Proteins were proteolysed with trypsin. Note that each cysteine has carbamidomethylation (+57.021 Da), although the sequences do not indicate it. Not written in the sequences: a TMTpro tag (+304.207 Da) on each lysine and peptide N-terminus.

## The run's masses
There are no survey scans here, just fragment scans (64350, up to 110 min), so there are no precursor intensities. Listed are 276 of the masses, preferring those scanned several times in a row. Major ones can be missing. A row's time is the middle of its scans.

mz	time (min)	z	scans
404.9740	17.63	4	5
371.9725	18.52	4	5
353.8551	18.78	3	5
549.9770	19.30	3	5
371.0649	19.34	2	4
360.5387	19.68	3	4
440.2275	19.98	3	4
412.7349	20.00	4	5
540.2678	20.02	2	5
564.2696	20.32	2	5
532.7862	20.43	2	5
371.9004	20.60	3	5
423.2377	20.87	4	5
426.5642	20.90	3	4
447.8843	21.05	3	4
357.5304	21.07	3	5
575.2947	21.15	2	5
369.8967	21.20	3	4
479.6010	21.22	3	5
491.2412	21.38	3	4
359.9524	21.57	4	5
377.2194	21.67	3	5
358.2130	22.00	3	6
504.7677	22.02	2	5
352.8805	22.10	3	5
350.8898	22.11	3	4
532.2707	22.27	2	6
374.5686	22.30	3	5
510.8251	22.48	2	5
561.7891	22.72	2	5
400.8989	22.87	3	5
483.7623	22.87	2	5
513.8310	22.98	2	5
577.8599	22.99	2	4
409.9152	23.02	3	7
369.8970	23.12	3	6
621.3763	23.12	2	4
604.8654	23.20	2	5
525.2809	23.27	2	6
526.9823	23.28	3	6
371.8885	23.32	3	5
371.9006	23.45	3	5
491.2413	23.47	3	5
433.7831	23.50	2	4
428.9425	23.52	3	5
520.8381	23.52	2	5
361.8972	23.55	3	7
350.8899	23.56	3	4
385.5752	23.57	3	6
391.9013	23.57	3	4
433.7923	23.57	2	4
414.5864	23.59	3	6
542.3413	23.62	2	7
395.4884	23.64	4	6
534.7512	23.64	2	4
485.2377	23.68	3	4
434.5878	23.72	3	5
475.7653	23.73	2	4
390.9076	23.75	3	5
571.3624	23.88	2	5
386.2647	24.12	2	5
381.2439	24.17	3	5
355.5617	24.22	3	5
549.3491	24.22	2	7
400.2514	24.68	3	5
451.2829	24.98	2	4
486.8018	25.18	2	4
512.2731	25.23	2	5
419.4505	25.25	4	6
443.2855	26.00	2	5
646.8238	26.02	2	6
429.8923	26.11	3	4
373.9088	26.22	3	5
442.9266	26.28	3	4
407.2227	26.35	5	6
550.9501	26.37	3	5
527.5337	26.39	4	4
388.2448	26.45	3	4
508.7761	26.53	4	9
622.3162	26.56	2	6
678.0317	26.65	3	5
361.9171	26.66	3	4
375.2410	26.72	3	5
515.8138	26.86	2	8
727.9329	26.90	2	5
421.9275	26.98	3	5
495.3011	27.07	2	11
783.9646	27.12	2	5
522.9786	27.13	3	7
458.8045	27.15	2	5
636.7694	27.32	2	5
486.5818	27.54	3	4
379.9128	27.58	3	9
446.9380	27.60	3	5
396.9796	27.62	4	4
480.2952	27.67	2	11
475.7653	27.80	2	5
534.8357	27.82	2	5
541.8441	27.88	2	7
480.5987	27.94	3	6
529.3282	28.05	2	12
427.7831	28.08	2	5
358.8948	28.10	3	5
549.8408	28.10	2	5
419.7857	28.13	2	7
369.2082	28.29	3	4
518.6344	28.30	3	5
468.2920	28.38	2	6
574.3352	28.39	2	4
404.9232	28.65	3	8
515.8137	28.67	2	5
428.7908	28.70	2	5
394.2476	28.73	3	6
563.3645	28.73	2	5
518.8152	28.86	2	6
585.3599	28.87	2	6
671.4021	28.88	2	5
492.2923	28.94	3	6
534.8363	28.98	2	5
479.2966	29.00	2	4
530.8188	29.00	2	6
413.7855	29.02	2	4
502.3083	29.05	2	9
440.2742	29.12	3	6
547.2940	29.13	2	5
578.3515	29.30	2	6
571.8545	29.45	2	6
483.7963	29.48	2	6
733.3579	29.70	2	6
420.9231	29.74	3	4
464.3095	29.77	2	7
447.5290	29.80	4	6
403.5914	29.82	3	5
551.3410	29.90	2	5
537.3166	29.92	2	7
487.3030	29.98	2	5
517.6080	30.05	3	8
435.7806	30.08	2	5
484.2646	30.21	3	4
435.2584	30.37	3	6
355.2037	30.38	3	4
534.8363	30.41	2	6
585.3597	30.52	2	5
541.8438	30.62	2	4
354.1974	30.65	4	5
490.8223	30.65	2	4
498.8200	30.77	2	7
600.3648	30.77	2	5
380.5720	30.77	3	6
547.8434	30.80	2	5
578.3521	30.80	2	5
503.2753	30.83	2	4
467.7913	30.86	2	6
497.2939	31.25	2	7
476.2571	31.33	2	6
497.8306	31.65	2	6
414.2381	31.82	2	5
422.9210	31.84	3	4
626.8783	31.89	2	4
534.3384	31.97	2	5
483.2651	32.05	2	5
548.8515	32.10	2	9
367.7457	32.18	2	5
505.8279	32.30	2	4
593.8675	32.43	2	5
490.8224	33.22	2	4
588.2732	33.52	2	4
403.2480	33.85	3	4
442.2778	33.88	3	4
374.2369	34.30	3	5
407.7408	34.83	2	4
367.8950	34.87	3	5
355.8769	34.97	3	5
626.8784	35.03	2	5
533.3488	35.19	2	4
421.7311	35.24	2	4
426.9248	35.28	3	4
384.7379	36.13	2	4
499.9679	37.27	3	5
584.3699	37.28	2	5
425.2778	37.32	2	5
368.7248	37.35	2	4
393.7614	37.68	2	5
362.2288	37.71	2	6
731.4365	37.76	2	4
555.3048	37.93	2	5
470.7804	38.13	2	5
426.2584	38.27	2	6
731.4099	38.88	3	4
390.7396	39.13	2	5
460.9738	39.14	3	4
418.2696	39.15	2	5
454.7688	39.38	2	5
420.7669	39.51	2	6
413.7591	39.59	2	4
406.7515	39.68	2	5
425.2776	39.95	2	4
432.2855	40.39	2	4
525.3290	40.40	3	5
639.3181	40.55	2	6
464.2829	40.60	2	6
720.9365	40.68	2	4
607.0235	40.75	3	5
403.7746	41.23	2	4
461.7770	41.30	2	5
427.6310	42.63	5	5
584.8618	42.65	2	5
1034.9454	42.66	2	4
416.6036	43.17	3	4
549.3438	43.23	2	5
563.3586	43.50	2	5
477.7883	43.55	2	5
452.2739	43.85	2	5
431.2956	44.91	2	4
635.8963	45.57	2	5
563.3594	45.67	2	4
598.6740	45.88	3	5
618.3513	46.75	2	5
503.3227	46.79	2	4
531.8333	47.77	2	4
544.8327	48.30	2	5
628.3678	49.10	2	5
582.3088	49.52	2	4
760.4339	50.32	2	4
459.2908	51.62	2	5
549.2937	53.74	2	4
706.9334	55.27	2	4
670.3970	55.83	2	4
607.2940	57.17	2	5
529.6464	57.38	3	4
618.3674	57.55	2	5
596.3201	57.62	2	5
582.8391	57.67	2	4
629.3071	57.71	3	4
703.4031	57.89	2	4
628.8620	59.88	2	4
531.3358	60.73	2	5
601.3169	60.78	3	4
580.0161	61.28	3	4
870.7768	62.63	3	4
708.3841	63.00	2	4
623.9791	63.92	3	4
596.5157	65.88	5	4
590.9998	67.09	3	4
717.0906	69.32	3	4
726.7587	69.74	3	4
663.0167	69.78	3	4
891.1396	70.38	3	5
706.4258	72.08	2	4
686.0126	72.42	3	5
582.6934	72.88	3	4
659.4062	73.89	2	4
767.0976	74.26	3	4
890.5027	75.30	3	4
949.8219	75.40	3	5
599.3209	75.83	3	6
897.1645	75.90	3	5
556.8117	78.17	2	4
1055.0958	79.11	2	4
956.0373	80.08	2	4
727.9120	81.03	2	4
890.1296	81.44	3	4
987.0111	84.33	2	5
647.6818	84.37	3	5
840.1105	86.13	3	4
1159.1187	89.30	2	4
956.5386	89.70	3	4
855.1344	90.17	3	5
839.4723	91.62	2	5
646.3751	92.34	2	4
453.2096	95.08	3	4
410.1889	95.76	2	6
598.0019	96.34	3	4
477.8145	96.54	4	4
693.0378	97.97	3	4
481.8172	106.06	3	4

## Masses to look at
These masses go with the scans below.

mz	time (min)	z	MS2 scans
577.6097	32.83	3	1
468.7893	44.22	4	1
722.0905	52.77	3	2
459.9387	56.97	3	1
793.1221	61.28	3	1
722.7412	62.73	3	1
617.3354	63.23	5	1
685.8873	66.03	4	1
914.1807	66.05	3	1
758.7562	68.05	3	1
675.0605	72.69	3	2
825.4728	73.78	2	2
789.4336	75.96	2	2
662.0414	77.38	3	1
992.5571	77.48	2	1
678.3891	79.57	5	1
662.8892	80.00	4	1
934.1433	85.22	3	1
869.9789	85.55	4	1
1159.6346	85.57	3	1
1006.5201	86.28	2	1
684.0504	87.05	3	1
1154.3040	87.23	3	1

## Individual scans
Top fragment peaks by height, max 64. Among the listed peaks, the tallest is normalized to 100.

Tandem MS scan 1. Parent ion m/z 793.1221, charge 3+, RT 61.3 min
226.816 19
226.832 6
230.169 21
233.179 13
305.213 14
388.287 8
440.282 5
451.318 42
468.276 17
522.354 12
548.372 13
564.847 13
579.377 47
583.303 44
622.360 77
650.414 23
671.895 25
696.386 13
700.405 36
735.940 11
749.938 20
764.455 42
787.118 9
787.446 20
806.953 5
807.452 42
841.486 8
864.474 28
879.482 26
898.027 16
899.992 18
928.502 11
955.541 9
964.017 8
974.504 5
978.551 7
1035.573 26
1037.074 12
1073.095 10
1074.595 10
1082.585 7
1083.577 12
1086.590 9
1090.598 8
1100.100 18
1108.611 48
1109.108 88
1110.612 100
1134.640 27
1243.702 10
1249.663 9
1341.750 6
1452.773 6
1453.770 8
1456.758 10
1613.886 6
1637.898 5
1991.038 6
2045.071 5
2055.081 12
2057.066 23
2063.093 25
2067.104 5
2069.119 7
What it could be:
- YDIKDVGVDNAGAK, 99%
Peak labels: 622.36 b_5^2 | 579.38 y_3 | 583.30 b_2 | 451.32 y_1 | 764.46 y_5 | 807.45 b_9^2 | 700.41 b_7^2 | 864.47 b_10^2 | 1134.64 y_9 | 1035.57 y_8 | 879.48 y_6 | 671.90 b_6^2 | 650.41 y_4 | 749.94 b_8^2 | 787.45 prec-NH3^3 | 899.99 b_11^2 | 468.28 b_1 | 898.03 y_12^2 | 305.21 tag ion | 696.39 b_3 | 564.85 b_4^2 | 522.35 y_2 | 928.50 b_12^2 | 1249.66 y_10 | 787.12 prec-H2O^3 | 955.54 y_13^2 | 841.49 y_11^2 | 964.02 b_13^2 | 978.55 y_7 | 1613.89 b_9 | 440.28 a_1

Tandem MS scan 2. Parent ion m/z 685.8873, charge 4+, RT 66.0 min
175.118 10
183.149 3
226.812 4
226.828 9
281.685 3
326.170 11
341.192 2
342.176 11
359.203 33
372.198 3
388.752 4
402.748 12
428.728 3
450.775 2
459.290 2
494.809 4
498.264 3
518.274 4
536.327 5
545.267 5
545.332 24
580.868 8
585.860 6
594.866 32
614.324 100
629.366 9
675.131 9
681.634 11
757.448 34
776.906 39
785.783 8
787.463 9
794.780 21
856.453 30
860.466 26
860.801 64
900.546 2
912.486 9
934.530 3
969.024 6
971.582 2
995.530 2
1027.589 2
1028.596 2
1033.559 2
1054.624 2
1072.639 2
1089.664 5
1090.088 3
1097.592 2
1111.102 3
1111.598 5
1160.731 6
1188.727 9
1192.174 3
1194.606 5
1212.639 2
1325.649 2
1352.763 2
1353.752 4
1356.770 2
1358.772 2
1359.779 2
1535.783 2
What it could be:
- TRLEIATVPLDSGARPTLGEPSR, 99%
Peak labels: 614.32 y_12^2 | 776.91 y_15^2 | 757.45 b_11^2 | 359.20 y_3 | 594.87 b_8^2 | 856.45 y_8 | 545.33 b_7^2 | 794.78 b_20^3 | 402.75 b_4^2 | 326.17 int PLD | 342.18 y_3-NH3 | 681.63 prec-NH3^4 | 175.12 y_1 | 787.46 b_4-NH3 | 912.49 y_18^2 | 1188.73 b_8 | 969.02 y_19^2 | 585.86 b_8-H2O^2 | 1160.73 a_8 | 536.33 b_7-H2O^2 | 1089.66 b_7 | 545.27 y_5 | 494.81 b_6^2 | 518.27 y_15^3 | 281.69 b_2^2 | 934.53 b_15-NH3^2 | 1090.09 y_21^2 | 498.26 y_9-NH3^2 | 428.73 y_8^2 | 372.20 int SGAR | 1535.78 y_15-NH3 | 995.53 y_9-NH3 | 1072.64 b_7-NH3 | 459.29 b_5^2 | 341.19 y_3-H2O | 900.55 b_5-NH3 | 1325.65 y_13-NH3 | 450.78 b_5-NH3^2 | 971.58 b_6-NH3

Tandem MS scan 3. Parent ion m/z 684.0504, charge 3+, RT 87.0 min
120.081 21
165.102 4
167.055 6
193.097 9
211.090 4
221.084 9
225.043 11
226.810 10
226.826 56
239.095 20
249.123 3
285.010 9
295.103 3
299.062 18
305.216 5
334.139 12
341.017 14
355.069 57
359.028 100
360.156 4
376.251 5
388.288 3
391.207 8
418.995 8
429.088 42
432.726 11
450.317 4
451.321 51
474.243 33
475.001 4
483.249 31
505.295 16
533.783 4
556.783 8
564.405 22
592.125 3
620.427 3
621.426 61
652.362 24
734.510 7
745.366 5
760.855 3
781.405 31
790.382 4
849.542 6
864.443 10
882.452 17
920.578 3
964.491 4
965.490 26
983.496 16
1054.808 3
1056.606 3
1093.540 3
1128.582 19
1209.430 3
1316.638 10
What it could be:
- AEFETTFADLGLK, 99%
Peak labels: 621.43 y_3 | 451.32 y_1 | 781.41 b_4 | 965.49 b_6-H2O | 652.36 b_3 | 564.41 y_2 | 120.08 immonium F | 882.45 b_5 | 505.30 b_2 | 983.50 b_6 | 334.14 int FAD | 1316.64 b_9 | 864.44 b_5-H2O | 734.51 y_4 | 849.54 y_5 | 376.25 b_1 | 305.22 tag ion | 920.58 y_6

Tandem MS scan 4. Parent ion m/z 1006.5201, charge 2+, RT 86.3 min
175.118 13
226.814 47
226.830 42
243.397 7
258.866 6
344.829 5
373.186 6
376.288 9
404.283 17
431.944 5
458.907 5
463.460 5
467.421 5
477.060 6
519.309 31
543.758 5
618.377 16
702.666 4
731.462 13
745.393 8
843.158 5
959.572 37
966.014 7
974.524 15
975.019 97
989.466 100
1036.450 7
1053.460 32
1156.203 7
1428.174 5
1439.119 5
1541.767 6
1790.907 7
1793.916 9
What it could be:
- VDVLLDPGSFVEM[+15.9949]DR, 90%
Peak labels: 989.47 y_9-CH4SO | 959.57 b_6 | 1053.46 y_9 | 519.31 b_2 | 404.28 b_1 | 618.38 b_3 | 974.52 prec-CH4SO^2 | 731.46 b_4 | 175.12 y_1 | 376.29 a_1

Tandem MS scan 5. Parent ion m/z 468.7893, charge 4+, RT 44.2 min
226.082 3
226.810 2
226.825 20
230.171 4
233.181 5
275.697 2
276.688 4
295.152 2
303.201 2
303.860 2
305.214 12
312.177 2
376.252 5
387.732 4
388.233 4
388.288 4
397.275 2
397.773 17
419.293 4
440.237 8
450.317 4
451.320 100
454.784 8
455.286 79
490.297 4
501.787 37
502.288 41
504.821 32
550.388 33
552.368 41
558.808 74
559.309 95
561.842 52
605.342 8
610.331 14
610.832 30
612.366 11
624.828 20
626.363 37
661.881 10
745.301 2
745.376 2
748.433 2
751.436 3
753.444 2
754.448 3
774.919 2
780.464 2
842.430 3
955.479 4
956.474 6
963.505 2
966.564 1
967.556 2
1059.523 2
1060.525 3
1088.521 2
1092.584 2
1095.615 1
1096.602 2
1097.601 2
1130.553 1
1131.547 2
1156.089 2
What it could be:
- GKDVNEAVK, 99%
Peak labels: 451.32 y_1 | 455.29 b_3^2 | 561.84 b_5^2 | 626.36 b_6^2 | 550.39 y_2 | 504.82 b_4^2 | 397.77 b_2^2 | 305.21 tag ion | 661.88 b_7^2 | 275.70 y_2^2

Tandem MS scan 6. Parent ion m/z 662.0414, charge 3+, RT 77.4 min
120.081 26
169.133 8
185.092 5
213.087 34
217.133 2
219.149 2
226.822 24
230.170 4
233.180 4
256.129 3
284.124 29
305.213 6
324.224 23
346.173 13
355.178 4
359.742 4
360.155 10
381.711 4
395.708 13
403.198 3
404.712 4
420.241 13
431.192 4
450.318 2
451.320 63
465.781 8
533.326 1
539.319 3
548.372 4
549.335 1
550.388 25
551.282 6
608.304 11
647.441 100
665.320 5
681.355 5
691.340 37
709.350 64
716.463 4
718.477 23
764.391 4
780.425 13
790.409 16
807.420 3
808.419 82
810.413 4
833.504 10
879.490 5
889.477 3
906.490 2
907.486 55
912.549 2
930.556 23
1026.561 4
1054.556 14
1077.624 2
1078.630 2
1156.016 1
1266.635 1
What it could be:
- DMGTVVFPDAPVK, 99%
Peak labels: 647.44 y_3 | 808.42 b_5 | 709.35 b_4 | 451.32 y_1 | 907.49 b_6 | 691.34 b_4-H2O | 213.09 int PD | 284.12 int PDA | 120.08 immonium F | 550.39 y_2 | 718.48 y_4 | 324.22 y_3^2 | 930.56 y_6 | 790.41 b_5-H2O | 1054.56 b_7 | 420.24 b_1 | 780.43 a_5 | 608.30 b_3 | 360.16 int FPD | 833.50 y_5 | 465.78 y_6^2 | 305.21 tag ion | 551.28 b_2 | 185.09 int PD-CO | 681.36 a_4 | 879.49 a_6 | 359.74 y_4^2 | 431.19 int FPDA | 1026.56 a_7 | 889.48 b_6-H2O | 539.32 y_7^2 | 1078.63 y_7 13C | 1077.62 y_7 | 912.55 y_6-H2O | 1266.64 b_9

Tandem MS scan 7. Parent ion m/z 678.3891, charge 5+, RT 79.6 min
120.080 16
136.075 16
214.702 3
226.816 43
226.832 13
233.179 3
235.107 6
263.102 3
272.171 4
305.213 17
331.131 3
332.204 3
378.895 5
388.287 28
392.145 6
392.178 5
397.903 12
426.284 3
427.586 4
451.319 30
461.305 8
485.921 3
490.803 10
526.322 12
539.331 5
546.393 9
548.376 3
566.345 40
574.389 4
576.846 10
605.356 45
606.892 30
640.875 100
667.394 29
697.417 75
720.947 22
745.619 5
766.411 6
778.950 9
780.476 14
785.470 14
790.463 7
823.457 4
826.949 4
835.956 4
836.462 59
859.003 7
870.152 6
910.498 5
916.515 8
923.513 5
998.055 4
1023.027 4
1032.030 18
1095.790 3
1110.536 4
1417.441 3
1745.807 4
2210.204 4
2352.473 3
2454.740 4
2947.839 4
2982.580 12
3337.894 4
What it could be:
- KNEATGALYDFEDIKLTDK, 99%
Peak labels: 640.88 b_7^2 | 697.42 b_8^2 | 836.46 b_10^2 | 605.36 b_6^2 | 566.35 y_2 | 451.32 y_1 | 606.89 y_5^2 | 667.39 y_3 | 720.95 y_7^2 | 1032.03 b_13^2 | 305.21 tag ion | 136.08 immonium Y | 120.08 immonium F | 785.47 y_8^2 | 780.48 y_4 | 526.32 b_4^2 | 490.80 b_3^2 | 576.85 b_5^2 | 778.95 b_9^2 | 546.39 int IK | 916.52 y_10^2 | 859.00 y_9^2 | 790.46 int EDIK | 392.15 int DFE | 235.11 int DF-CO | 870.15 b_15^3 | 392.18 int LYD | 1023.03 b_13-H2O^2 | 998.06 y_11^2 | 426.28 b_2^2 | 263.10 int DF

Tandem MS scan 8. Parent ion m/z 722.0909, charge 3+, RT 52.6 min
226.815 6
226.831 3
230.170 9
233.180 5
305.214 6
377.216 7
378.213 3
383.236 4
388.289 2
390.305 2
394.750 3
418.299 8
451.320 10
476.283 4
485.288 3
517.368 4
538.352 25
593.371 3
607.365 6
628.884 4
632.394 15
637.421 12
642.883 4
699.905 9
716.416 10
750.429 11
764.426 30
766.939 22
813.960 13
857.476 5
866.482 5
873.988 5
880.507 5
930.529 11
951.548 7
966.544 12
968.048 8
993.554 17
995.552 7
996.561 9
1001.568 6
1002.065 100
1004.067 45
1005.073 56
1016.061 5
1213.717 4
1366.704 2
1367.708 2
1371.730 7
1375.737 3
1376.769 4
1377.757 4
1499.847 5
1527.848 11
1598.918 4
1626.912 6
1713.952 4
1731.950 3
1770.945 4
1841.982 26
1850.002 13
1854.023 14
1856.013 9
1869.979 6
What it could be:
- LVDRPTVQANEVSK, 99%
Peak labels: 764.43 b_11^2 | 538.35 y_2 | 766.94 y_11^2 | 632.39 b_3 | 813.96 b_12^2 | 637.42 y_3 | 1527.85 b_11 | 451.32 y_1 | 716.42 prec-NH3^3 | 699.91 b_10^2 | 418.30 b_1 | 951.55 y_6 | 305.21 tag ion | 1626.91 b_12 | 607.37 b_8^2 | 873.99 y_13^2 | 880.51 y_5 | 857.48 b_13^2 | 1499.85 a_11 | 517.37 b_2 | 642.88 b_9^2 | 1213.72 b_8 | 1713.95 b_13 | 1598.92 a_12 | 1376.77 y_10 | 394.75 b_4^2 | 485.29 b_6-NH3^2 | 390.31 a_1

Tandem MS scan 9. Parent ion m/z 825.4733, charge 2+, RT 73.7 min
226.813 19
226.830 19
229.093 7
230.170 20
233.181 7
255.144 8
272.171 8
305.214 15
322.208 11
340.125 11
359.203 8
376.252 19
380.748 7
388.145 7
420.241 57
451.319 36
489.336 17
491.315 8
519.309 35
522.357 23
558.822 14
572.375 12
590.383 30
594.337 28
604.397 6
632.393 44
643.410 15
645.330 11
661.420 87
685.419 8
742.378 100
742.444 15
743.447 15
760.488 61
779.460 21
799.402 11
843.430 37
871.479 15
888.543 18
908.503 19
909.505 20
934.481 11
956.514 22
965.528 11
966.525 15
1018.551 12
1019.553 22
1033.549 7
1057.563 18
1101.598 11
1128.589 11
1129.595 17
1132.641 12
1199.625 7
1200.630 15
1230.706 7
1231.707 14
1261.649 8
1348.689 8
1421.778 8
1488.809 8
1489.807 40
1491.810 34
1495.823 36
What it could be:
- DVLFEGYAK, 99%
Peak labels: 420.24 b_1 | 632.39 b_3 | 451.32 y_1 | 519.31 b_2 | 522.36 y_2 | 779.46 b_4 | 909.51 b_5 13C | 908.50 b_5 | 742.44 y_4 | 871.48 y_5 | 305.21 tag ion | 1018.55 y_6 | 965.53 b_6 | 1128.59 b_7 | 685.42 y_3 | 491.32 a_2 | 1199.63 b_8 | 1230.71 y_8 | 604.40 a_3

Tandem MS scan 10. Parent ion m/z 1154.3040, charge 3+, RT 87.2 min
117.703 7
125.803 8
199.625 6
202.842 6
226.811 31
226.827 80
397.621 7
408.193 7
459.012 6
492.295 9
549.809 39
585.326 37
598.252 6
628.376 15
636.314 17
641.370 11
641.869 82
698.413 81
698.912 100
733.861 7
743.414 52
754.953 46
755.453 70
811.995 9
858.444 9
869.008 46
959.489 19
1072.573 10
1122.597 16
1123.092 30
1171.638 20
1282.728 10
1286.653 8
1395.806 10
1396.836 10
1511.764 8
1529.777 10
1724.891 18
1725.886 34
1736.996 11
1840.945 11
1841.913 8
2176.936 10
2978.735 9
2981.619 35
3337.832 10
What it could be:
- MKDDAIIILDPVNQDVITDGLNNGIR, 99%
Peak labels: 698.91 b_7^2 13C | 641.87 b_6^2 | 698.41 b_7^2 | 755.45 b_8^2 13C | 743.41 y_7 | 869.01 b_10^2 | 754.95 b_8^2 | 549.81 b_4^2 | 585.33 b_5^2 | 1725.89 y_16 13C | 1171.64 y_11 | 959.49 y_9 | 1724.89 y_16 | 1737.00 b_10 | 1395.81 b_7 | 1282.73 b_6 | 1072.57 y_10 | 492.30 b_3^2 | 858.44 y_8

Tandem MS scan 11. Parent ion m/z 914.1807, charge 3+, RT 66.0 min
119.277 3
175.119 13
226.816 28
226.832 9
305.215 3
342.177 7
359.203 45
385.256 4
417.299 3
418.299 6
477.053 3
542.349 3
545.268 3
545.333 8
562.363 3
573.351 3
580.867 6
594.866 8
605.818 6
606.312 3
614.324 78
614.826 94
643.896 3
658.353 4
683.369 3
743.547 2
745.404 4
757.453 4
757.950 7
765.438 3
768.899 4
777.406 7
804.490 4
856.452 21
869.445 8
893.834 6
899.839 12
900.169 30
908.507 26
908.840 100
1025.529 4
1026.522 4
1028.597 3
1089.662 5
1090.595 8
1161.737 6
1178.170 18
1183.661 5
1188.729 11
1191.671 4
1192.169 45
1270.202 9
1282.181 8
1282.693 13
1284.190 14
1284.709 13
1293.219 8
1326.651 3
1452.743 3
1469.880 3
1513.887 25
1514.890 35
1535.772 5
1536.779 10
Same neutral mass as scan 2, in a different charge state and at about the same time. The peaks in common include that scan's b_8, b_8^2, b_11^2, y_1, y_3, y_5, y_8 and y_12^2.
What it could be:
- TRLEIATVPLDSGARPTLGEPSR, 90%
Peak labels: 614.83 y_12^2 13C | 614.32 y_12^2 | 359.20 y_3 | 1514.89 b_11 13C | 908.51 prec-NH3^3 | 1513.89 b_11 | 856.45 y_8 | 175.12 y_1 | 1188.73 b_8 | 1536.78 y_15-NH3 13C | 594.87 b_8^2 | 545.33 b_7^2 | 757.95 b_11^2 13C | 342.18 y_3-NH3 | 605.82 y_12-NH3^2 | 1535.77 y_15-NH3 | 1089.66 b_7 | 1191.67 b_20^2 | 804.49 b_4 | 658.35 y_6 | 757.45 b_11^2 | 545.27 y_5 | 562.36 b_2 | 305.22 tag ion

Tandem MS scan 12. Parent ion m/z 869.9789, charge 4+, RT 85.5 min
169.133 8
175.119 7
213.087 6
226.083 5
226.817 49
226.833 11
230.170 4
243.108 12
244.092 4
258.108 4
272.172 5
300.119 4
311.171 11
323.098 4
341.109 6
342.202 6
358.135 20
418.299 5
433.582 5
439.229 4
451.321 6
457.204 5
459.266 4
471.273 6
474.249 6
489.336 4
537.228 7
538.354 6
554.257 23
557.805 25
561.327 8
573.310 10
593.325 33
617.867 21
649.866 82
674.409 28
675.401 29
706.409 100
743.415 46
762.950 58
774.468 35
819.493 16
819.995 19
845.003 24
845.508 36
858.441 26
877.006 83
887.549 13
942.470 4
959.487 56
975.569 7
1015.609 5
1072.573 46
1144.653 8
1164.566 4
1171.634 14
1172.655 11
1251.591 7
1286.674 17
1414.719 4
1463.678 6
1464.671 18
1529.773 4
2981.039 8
Compared with scan 10, this peptide measures about 16.00 Da heavier. The peaks in common include that scan's y_7, y_8, y_9, y_10 and y_11. Shifted by that mass, divided by the ion's charge: scan 10's b_4^2 to 557.81, b_5^2 to 593.33, b_6^2 to 649.87, b_7^2 to 706.41, b_8^2 to 762.95.
What it could be:
- M[+15.9949]KDDAIIILDPVNQDVITDGLNNGIR, 99%
Peak labels: 706.41 b_7^2 | 877.01 b_10^2 | 649.87 b_6^2 | 762.95 b_8^2 | 959.49 y_9 | 743.42 y_7 | 1072.57 y_10 | 593.33 b_5^2 | 858.44 y_8 | 557.81 b_4^2 | 554.26 int PVNQD | 358.14 int NQD | 820.00 b_9^2 13C | 1286.67 y_12 | 819.49 b_9^2 | 1171.63 y_11 | 243.11 int NQ | 311.17 int PVN | 573.31 y_5 | 175.12 y_1 | 213.09 int DP | 342.20 int ILD | 457.20 int VNQD | 459.27 y_4 | 1414.72 y_13 | 244.09 int QD | 439.23 int PVNQ | 942.47 y_9-NH3
Another precursor seems to contribute: IAGEVIQEPDSGFNPFQMAPR, 3+, precursor 869.78. Ions: 272.17 y_2 | 474.25 y_4 | 489.34 b_2 | 675.40 b_4 | 774.47 b_5 | 887.55 b_6 | 1015.61 b_7 | 1144.65 b_8 | 1164.57 y_10 | 1251.59 y_11 | 1463.68 y_13

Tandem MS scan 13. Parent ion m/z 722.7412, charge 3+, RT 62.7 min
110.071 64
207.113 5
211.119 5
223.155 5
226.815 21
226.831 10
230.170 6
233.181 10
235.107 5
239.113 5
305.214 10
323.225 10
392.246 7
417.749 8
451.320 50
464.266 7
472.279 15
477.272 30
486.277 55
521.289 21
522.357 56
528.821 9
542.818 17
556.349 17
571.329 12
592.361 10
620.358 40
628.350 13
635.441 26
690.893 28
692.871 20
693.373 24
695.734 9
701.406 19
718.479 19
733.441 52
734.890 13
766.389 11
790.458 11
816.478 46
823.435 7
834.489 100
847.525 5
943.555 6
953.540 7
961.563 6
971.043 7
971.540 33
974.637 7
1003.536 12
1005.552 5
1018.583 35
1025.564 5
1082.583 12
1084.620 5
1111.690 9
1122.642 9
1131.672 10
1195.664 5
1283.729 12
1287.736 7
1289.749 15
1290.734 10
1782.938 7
What it could be:
- SEVLTHIGNEM[+15.9949]LAK, 99%
Peak labels: 834.49 b_5 | 110.07 immonium H | 522.36 y_2 | 486.28 b_6^2 | 733.44 b_4 | 451.32 y_1 | 816.48 b_5-H2O | 620.36 b_3 | 1018.58 y_7-CH4SO | 971.54 b_6 | 477.27 b_6-H2O^2 | 635.44 y_3 | 693.37 b_10^2 13C | 521.29 b_2 | 692.87 b_10^2 | 701.41 prec-CH4SO^3 | 718.48 y_4-CH4SO | 542.82 b_7^2 | 628.35 b_9^2 | 571.33 b_8^2 | 1082.58 y_7 | 766.39 b_11^2 | 305.21 tag ion | 1131.67 y_8-CH4SO | 592.36 a_3 | 953.54 b_6-H2O | 392.25 b_1 | 961.56 y_6-CH4SO | 943.56 a_6 | 239.11 int TH | 1025.56 y_6 | 211.12 int TH-CO | 847.53 y_5-CH4SO | 1195.66 y_8

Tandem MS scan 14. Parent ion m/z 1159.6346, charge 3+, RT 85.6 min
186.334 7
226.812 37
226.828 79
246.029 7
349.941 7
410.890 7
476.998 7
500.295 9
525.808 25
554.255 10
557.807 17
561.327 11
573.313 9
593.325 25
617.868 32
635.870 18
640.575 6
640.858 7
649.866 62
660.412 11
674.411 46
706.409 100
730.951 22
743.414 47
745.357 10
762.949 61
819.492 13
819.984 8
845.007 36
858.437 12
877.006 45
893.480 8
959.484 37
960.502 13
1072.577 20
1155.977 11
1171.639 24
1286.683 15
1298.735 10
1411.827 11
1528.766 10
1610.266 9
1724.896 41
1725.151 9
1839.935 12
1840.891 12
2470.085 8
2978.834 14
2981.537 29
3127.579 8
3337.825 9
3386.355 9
The same neutral mass as scan 12, at another charge and at about the same time. Shared peaks include scan 12's b_10^2, y_5, y_7, y_8, y_9, y_10, y_11 and y_12.
What it could be:
- M[+15.9949]KDDAIIILDPVNQDVITDGLNNGIR, 99%
Peak labels: 706.41 b_7^2 | 649.87 b_6^2 | 762.95 b_8^2 | 743.41 y_7 | 877.01 b_10^2 | 1724.90 y_16 | 959.48 y_9 | 593.33 b_5^2 | 1171.64 y_11 | 1072.58 y_10 | 557.81 b_4^2 | 1286.68 y_12 | 819.49 b_9^2 | 858.44 y_8 | 1839.94 y_17 | 1411.83 b_7 | 1528.77 y_14 | 554.26 int PVNQD | 1298.74 b_6 | 500.30 b_3^2 | 573.31 y_5 | 640.86 b_6-H2O^2

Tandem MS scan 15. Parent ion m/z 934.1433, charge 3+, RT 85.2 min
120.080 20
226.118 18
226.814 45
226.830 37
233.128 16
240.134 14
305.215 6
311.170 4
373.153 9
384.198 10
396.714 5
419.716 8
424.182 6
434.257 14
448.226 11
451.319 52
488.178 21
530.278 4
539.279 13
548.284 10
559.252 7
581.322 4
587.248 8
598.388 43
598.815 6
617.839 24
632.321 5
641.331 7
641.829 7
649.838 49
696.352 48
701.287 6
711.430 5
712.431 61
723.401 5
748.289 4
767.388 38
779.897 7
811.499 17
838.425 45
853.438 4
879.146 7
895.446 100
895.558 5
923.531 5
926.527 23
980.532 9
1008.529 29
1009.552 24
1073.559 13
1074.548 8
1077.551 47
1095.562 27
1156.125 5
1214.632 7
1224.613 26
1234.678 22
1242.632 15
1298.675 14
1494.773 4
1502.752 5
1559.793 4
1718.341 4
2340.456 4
What it could be:
- EFDAAGISFPYPQM[+15.9949]DVNFK, 99%
Peak labels: 895.45 b_6 | 712.43 y_3 | 451.32 y_1 | 649.84 y_8^2 | 696.35 b_3 | 1077.55 b_8-H2O | 838.43 b_5 | 598.39 y_2 | 767.39 b_4 | 1008.53 b_7 | 1095.56 b_8 | 1224.61 b_9-H2O | 617.84 y_8-CH4SO^2 | 926.53 y_5 | 1234.68 y_8-CH4SO | 488.18 int PQM[+15.9949]D | 120.08 immonium F | 226.12 int PQ | 811.50 y_4 | 1242.63 b_9 | 1298.68 y_8 | 434.26 b_1 | 1073.56 y_6 | 373.15 int PQM[+15.9949] | 980.53 a_7 | 587.25 int PQM[+15.9949]DV | 641.83 y_8-NH3^2 13C | 779.90 y_10^2 | 641.33 y_8-NH3^2 | 1214.63 a_9 | 701.29 int PQM[+15.9949]DVN | 305.22 tag ion | 1502.75 b_11 | 581.32 b_2 | 853.44 y_11^2

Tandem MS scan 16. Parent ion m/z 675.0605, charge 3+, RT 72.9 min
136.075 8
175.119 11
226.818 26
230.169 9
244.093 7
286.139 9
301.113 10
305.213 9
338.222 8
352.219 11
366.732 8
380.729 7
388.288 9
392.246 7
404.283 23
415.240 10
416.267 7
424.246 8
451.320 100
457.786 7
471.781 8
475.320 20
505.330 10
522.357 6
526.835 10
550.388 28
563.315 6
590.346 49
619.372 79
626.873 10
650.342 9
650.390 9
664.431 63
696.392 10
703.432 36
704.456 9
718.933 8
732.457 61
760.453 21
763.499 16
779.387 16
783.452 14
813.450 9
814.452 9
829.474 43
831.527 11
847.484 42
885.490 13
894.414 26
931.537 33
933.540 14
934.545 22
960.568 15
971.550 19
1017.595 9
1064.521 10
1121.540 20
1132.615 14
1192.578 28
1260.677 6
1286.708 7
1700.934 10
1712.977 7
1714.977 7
What it could be:
- VAN[+0.9840]LGSLGDQVNVK, 99%
Peak labels: 451.32 y_1 | 664.43 y_3 | 732.46 a_5 | 590.35 b_3 | 829.47 b_6-H2O | 847.48 b_6 | 703.43 b_4 | 550.39 y_2 | 404.28 b_1 | 760.45 b_5 | 475.32 b_2 | 763.50 y_4 | 960.57 b_7 | 1132.62 b_9 | 301.11 int GDQ | 1017.60 b_8 | 286.14 int N[+0.9840]LG | 305.21 tag ion | 244.09 int DQ | 1260.68 b_10

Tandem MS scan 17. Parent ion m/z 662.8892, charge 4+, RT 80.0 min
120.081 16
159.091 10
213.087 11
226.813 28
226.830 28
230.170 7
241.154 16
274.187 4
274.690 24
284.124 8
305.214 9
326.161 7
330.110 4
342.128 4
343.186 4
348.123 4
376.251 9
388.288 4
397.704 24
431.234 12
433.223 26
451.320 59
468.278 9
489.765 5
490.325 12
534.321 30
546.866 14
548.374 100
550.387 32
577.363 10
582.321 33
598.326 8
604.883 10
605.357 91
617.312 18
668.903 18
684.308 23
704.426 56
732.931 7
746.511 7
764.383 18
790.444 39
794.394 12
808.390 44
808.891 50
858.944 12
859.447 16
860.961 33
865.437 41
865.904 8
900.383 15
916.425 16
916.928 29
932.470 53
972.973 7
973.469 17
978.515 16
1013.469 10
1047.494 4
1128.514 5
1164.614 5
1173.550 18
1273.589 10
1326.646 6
What it could be:
- IEKIDEQDFTSALVK, 90%
Peak labels: 451.32 y_1 | 790.44 b_8^2 | 550.39 y_2 | 668.90 b_6^2 | 120.08 immonium F | 546.87 b_4^2 | 490.33 b_3^2 | 305.21 tag ion | 732.93 b_7^2

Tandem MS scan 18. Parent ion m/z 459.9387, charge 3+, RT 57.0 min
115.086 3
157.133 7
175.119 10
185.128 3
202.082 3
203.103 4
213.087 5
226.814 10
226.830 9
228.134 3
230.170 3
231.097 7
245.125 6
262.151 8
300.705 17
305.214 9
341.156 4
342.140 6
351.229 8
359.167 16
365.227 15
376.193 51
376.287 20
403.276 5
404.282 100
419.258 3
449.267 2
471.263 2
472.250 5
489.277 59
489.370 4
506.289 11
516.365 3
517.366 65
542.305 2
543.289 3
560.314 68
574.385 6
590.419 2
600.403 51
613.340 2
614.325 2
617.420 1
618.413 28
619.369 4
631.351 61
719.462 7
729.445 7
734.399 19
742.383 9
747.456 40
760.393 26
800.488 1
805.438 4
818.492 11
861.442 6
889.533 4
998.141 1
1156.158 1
What it could be:
- VLTEAAINSR, 99%
Peak labels: 404.28 b_1 | 560.31 y_5 | 517.37 b_2 | 631.35 y_6 | 489.28 y_4 | 376.19 y_3 | 600.40 b_3-H2O | 747.46 b_4 | 618.41 b_3 | 760.39 y_7 | 376.29 a_1 | 359.17 y_3-NH3 | 818.49 b_5 | 175.12 y_1 | 742.38 y_7-H2O | 305.21 tag ion | 262.15 y_2 | 729.45 b_4-H2O | 719.46 a_4 | 231.10 int TE | 157.13 int AI-CO | 861.44 y_8 | 245.13 y_2-NH3 | 472.25 y_4-NH3 | 213.09 int TE-H2O | 489.37 a_2 | 889.53 b_6 | 203.10 int TE-CO | 185.13 int AI | 228.13 int IN | 202.08 int NS | 543.29 y_5-NH3 | 614.33 y_6-NH3 | 542.31 y_5-H2O | 590.42 a_3 | 613.34 y_6-H2O | 471.26 y_4-H2O | 800.49 b_5-H2O

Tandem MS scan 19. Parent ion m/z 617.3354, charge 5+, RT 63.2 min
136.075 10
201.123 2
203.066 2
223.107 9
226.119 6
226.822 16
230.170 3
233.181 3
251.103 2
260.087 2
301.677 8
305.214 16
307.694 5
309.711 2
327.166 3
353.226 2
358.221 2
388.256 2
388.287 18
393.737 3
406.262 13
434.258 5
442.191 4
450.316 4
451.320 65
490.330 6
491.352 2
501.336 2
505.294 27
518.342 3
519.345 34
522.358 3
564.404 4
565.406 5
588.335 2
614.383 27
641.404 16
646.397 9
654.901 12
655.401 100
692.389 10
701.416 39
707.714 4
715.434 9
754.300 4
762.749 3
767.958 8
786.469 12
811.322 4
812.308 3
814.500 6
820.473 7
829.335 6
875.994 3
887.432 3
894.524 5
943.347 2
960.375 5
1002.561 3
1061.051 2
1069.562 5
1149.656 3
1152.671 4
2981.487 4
What it could be:
- TIVSDGKPQTDNDTGMISYK, 99%
Peak labels: 655.40 b_7^2 | 451.32 y_1 | 701.42 y_3 | 519.35 b_2 | 614.38 y_2 | 305.21 tag ion | 406.26 b_1 | 136.08 immonium Y | 692.39 int SDGK | 646.40 b_7-H2O^2 | 223.11 int SY-CO | 767.96 b_9^2 | 820.47 b_5 | 490.33 int GK | 814.50 y_4 | 226.12 int PQ | 307.69 y_2^2 | 1069.56 b_15^2 | 442.19 int PQTD | 327.17 int PQT | 1002.56 y_6 | 887.43 y_13^2 | 875.99 b_11^2 | 203.07 int SD | 1061.05 b_15-NH3^2 | 201.12 int IS | 251.10 int SY | 501.34 b_2-H2O | 491.35 a_2 | 260.09 int SDG

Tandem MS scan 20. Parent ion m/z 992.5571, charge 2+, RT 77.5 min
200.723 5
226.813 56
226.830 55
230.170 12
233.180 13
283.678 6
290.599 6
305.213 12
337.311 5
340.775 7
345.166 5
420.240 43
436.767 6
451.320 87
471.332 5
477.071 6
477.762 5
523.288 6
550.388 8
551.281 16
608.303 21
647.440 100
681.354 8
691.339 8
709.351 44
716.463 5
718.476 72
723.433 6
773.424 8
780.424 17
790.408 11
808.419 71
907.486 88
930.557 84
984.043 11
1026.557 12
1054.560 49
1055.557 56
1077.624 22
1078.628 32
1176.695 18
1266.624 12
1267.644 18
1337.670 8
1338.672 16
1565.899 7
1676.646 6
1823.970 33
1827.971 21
The same neutral mass as scan 6, at another charge and at about the same time. The peaks in common include that scan's b_7, b_9, y_1, y_2, y_3, y_4, y_6 and y_7.
What it could be:
- DMGTVVFPDAPVK, 99%
Peak labels: 647.44 y_3 | 907.49 b_6 | 451.32 y_1 | 930.56 y_6 | 718.48 y_4 | 808.42 b_5 | 1055.56 b_7 13C | 1054.56 b_7 | 709.35 b_4 | 420.24 b_1 | 1077.62 y_7 | 608.30 b_3 | 1176.70 y_8 | 780.42 a_5 | 551.28 b_2 | 1026.56 a_7 | 1266.62 b_9 | 305.21 tag ion | 790.41 b_5-H2O | 984.04 prec-NH3^2 | 691.34 b_4-H2O | 681.35 a_4 | 1337.67 b_10 | 550.39 y_2 | 523.29 a_2

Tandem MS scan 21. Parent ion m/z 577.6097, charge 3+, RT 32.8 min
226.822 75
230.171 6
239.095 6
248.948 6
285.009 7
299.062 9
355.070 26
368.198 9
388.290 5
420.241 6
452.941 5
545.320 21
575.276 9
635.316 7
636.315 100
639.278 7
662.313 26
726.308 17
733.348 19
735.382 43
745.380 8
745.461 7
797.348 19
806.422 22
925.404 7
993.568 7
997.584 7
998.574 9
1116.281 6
What it could be:
- DTDVAQASSEM[+15.9949]TR, 99%
Peak labels: 636.32 b_3 | 735.38 b_4 | 662.31 y_6-CH4SO | 806.42 b_5 | 797.35 y_7 | 733.35 y_7-CH4SO | 726.31 y_6 | 575.28 y_5-CH4SO | 925.40 y_8 | 639.28 y_5 | 420.24 b_1

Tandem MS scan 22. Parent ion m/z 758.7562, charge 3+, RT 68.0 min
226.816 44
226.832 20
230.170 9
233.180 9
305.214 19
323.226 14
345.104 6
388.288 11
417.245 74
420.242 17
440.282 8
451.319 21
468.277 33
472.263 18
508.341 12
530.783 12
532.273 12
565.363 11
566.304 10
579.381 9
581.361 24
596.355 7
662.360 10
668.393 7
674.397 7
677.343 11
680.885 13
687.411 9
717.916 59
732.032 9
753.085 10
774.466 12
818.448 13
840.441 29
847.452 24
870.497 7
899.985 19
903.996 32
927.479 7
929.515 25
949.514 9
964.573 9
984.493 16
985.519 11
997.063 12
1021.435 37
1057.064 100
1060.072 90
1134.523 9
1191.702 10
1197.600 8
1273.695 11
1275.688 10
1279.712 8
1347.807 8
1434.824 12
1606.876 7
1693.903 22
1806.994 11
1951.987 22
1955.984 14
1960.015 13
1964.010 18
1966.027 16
What it could be:
- YLSGDSGVNIKDLER, 99%
Peak labels: 417.25 y_3 | 717.92 y_10^2 | 468.28 b_1 | 904.00 y_14^2 | 840.44 b_5 | 929.52 b_12^2 | 581.36 b_2 | 847.45 y_13^2 | 1693.90 y_13 | 305.21 tag ion | 984.49 b_7 | 532.27 y_4 | 1434.82 y_10 | 1806.99 y_14 | 753.09 prec-NH3^3 | 1191.70 y_7 | 964.57 y_5 | 440.28 a_1 | 1197.60 b_9 | 927.48 b_6 | 1606.88 y_12 | 674.40 y_9^2 | 596.36 y_7^2 | 668.39 b_3

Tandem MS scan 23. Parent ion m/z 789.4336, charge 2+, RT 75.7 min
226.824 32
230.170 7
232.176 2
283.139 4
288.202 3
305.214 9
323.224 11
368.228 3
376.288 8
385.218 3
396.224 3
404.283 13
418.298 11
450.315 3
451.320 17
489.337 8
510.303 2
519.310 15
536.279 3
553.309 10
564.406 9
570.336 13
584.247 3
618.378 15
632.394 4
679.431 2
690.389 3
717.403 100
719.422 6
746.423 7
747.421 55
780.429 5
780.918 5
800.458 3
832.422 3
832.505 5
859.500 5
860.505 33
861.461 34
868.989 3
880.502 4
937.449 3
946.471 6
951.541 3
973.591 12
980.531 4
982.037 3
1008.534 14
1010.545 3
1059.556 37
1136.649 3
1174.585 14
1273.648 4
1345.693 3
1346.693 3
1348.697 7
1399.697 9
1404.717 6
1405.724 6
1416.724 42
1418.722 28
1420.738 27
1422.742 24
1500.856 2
What it could be:
- VDLNDFPANLR, 99%
Peak labels: 717.40 y_6 | 1059.56 y_9 | 861.46 b_5 | 519.31 b_2 | 1008.53 b_6 | 1174.59 y_10 | 570.34 y_5 | 404.28 b_1 | 553.31 y_5-NH3 | 305.21 tag ion | 376.29 a_1 | 946.47 y_8 | 780.92 prec-NH3^2 | 780.43 prec-H2O^2 | 1273.65 b_9-NH3 | 283.14 int PAN | 980.53 a_6 | 632.39 b_3 | 385.22 y_3-NH3 | 288.20 y_2 | 832.42 y_7 | 396.22 int PANL

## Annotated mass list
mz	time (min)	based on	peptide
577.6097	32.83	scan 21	DTDVAQASSEM[+15.9949]TR
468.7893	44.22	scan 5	GKDVNEAVK
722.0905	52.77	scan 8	LVDRPTVQANEVSK
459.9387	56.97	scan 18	VLTEAAINSR
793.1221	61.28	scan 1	YDIKDVGVDNAGAK
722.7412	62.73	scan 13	SEVLTHIGNEM[+15.9949]LAK
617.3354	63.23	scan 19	TIVSDGKPQTDNDTGMISYK
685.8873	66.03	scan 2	TRLEIATVPLDSGARPTLGEPSR
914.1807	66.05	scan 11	TRLEIATVPLDSGARPTLGEPSR
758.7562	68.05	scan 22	YLSGDSGVNIKDLER
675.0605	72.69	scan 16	VAN[+0.9840]LGSLGDQVNVK
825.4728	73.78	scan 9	DVLFEGYAK
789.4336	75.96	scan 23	VDLNDFPANLR
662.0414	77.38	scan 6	DMGTVVFPDAPVK
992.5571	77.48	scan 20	DMGTVVFPDAPVK
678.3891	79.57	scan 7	KNEATGALYDFEDIKLTDK
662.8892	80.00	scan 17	IEKIDEQDFTSALVK
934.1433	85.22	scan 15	EFDAAGISFPYPQM[+15.9949]DVNFK
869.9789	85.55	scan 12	M[+15.9949]KDDAIIILDPVNQDVITDGLNNGIR
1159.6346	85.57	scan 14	M[+15.9949]KDDAIIILDPVNQDVITDGLNNGIR
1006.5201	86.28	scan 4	VDVLLDPGSFVEM[+15.9949]DR
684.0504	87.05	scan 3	AEFETTFADLGLK
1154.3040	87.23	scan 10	MKDDAIIILDPVNQDVITDGLNNGIR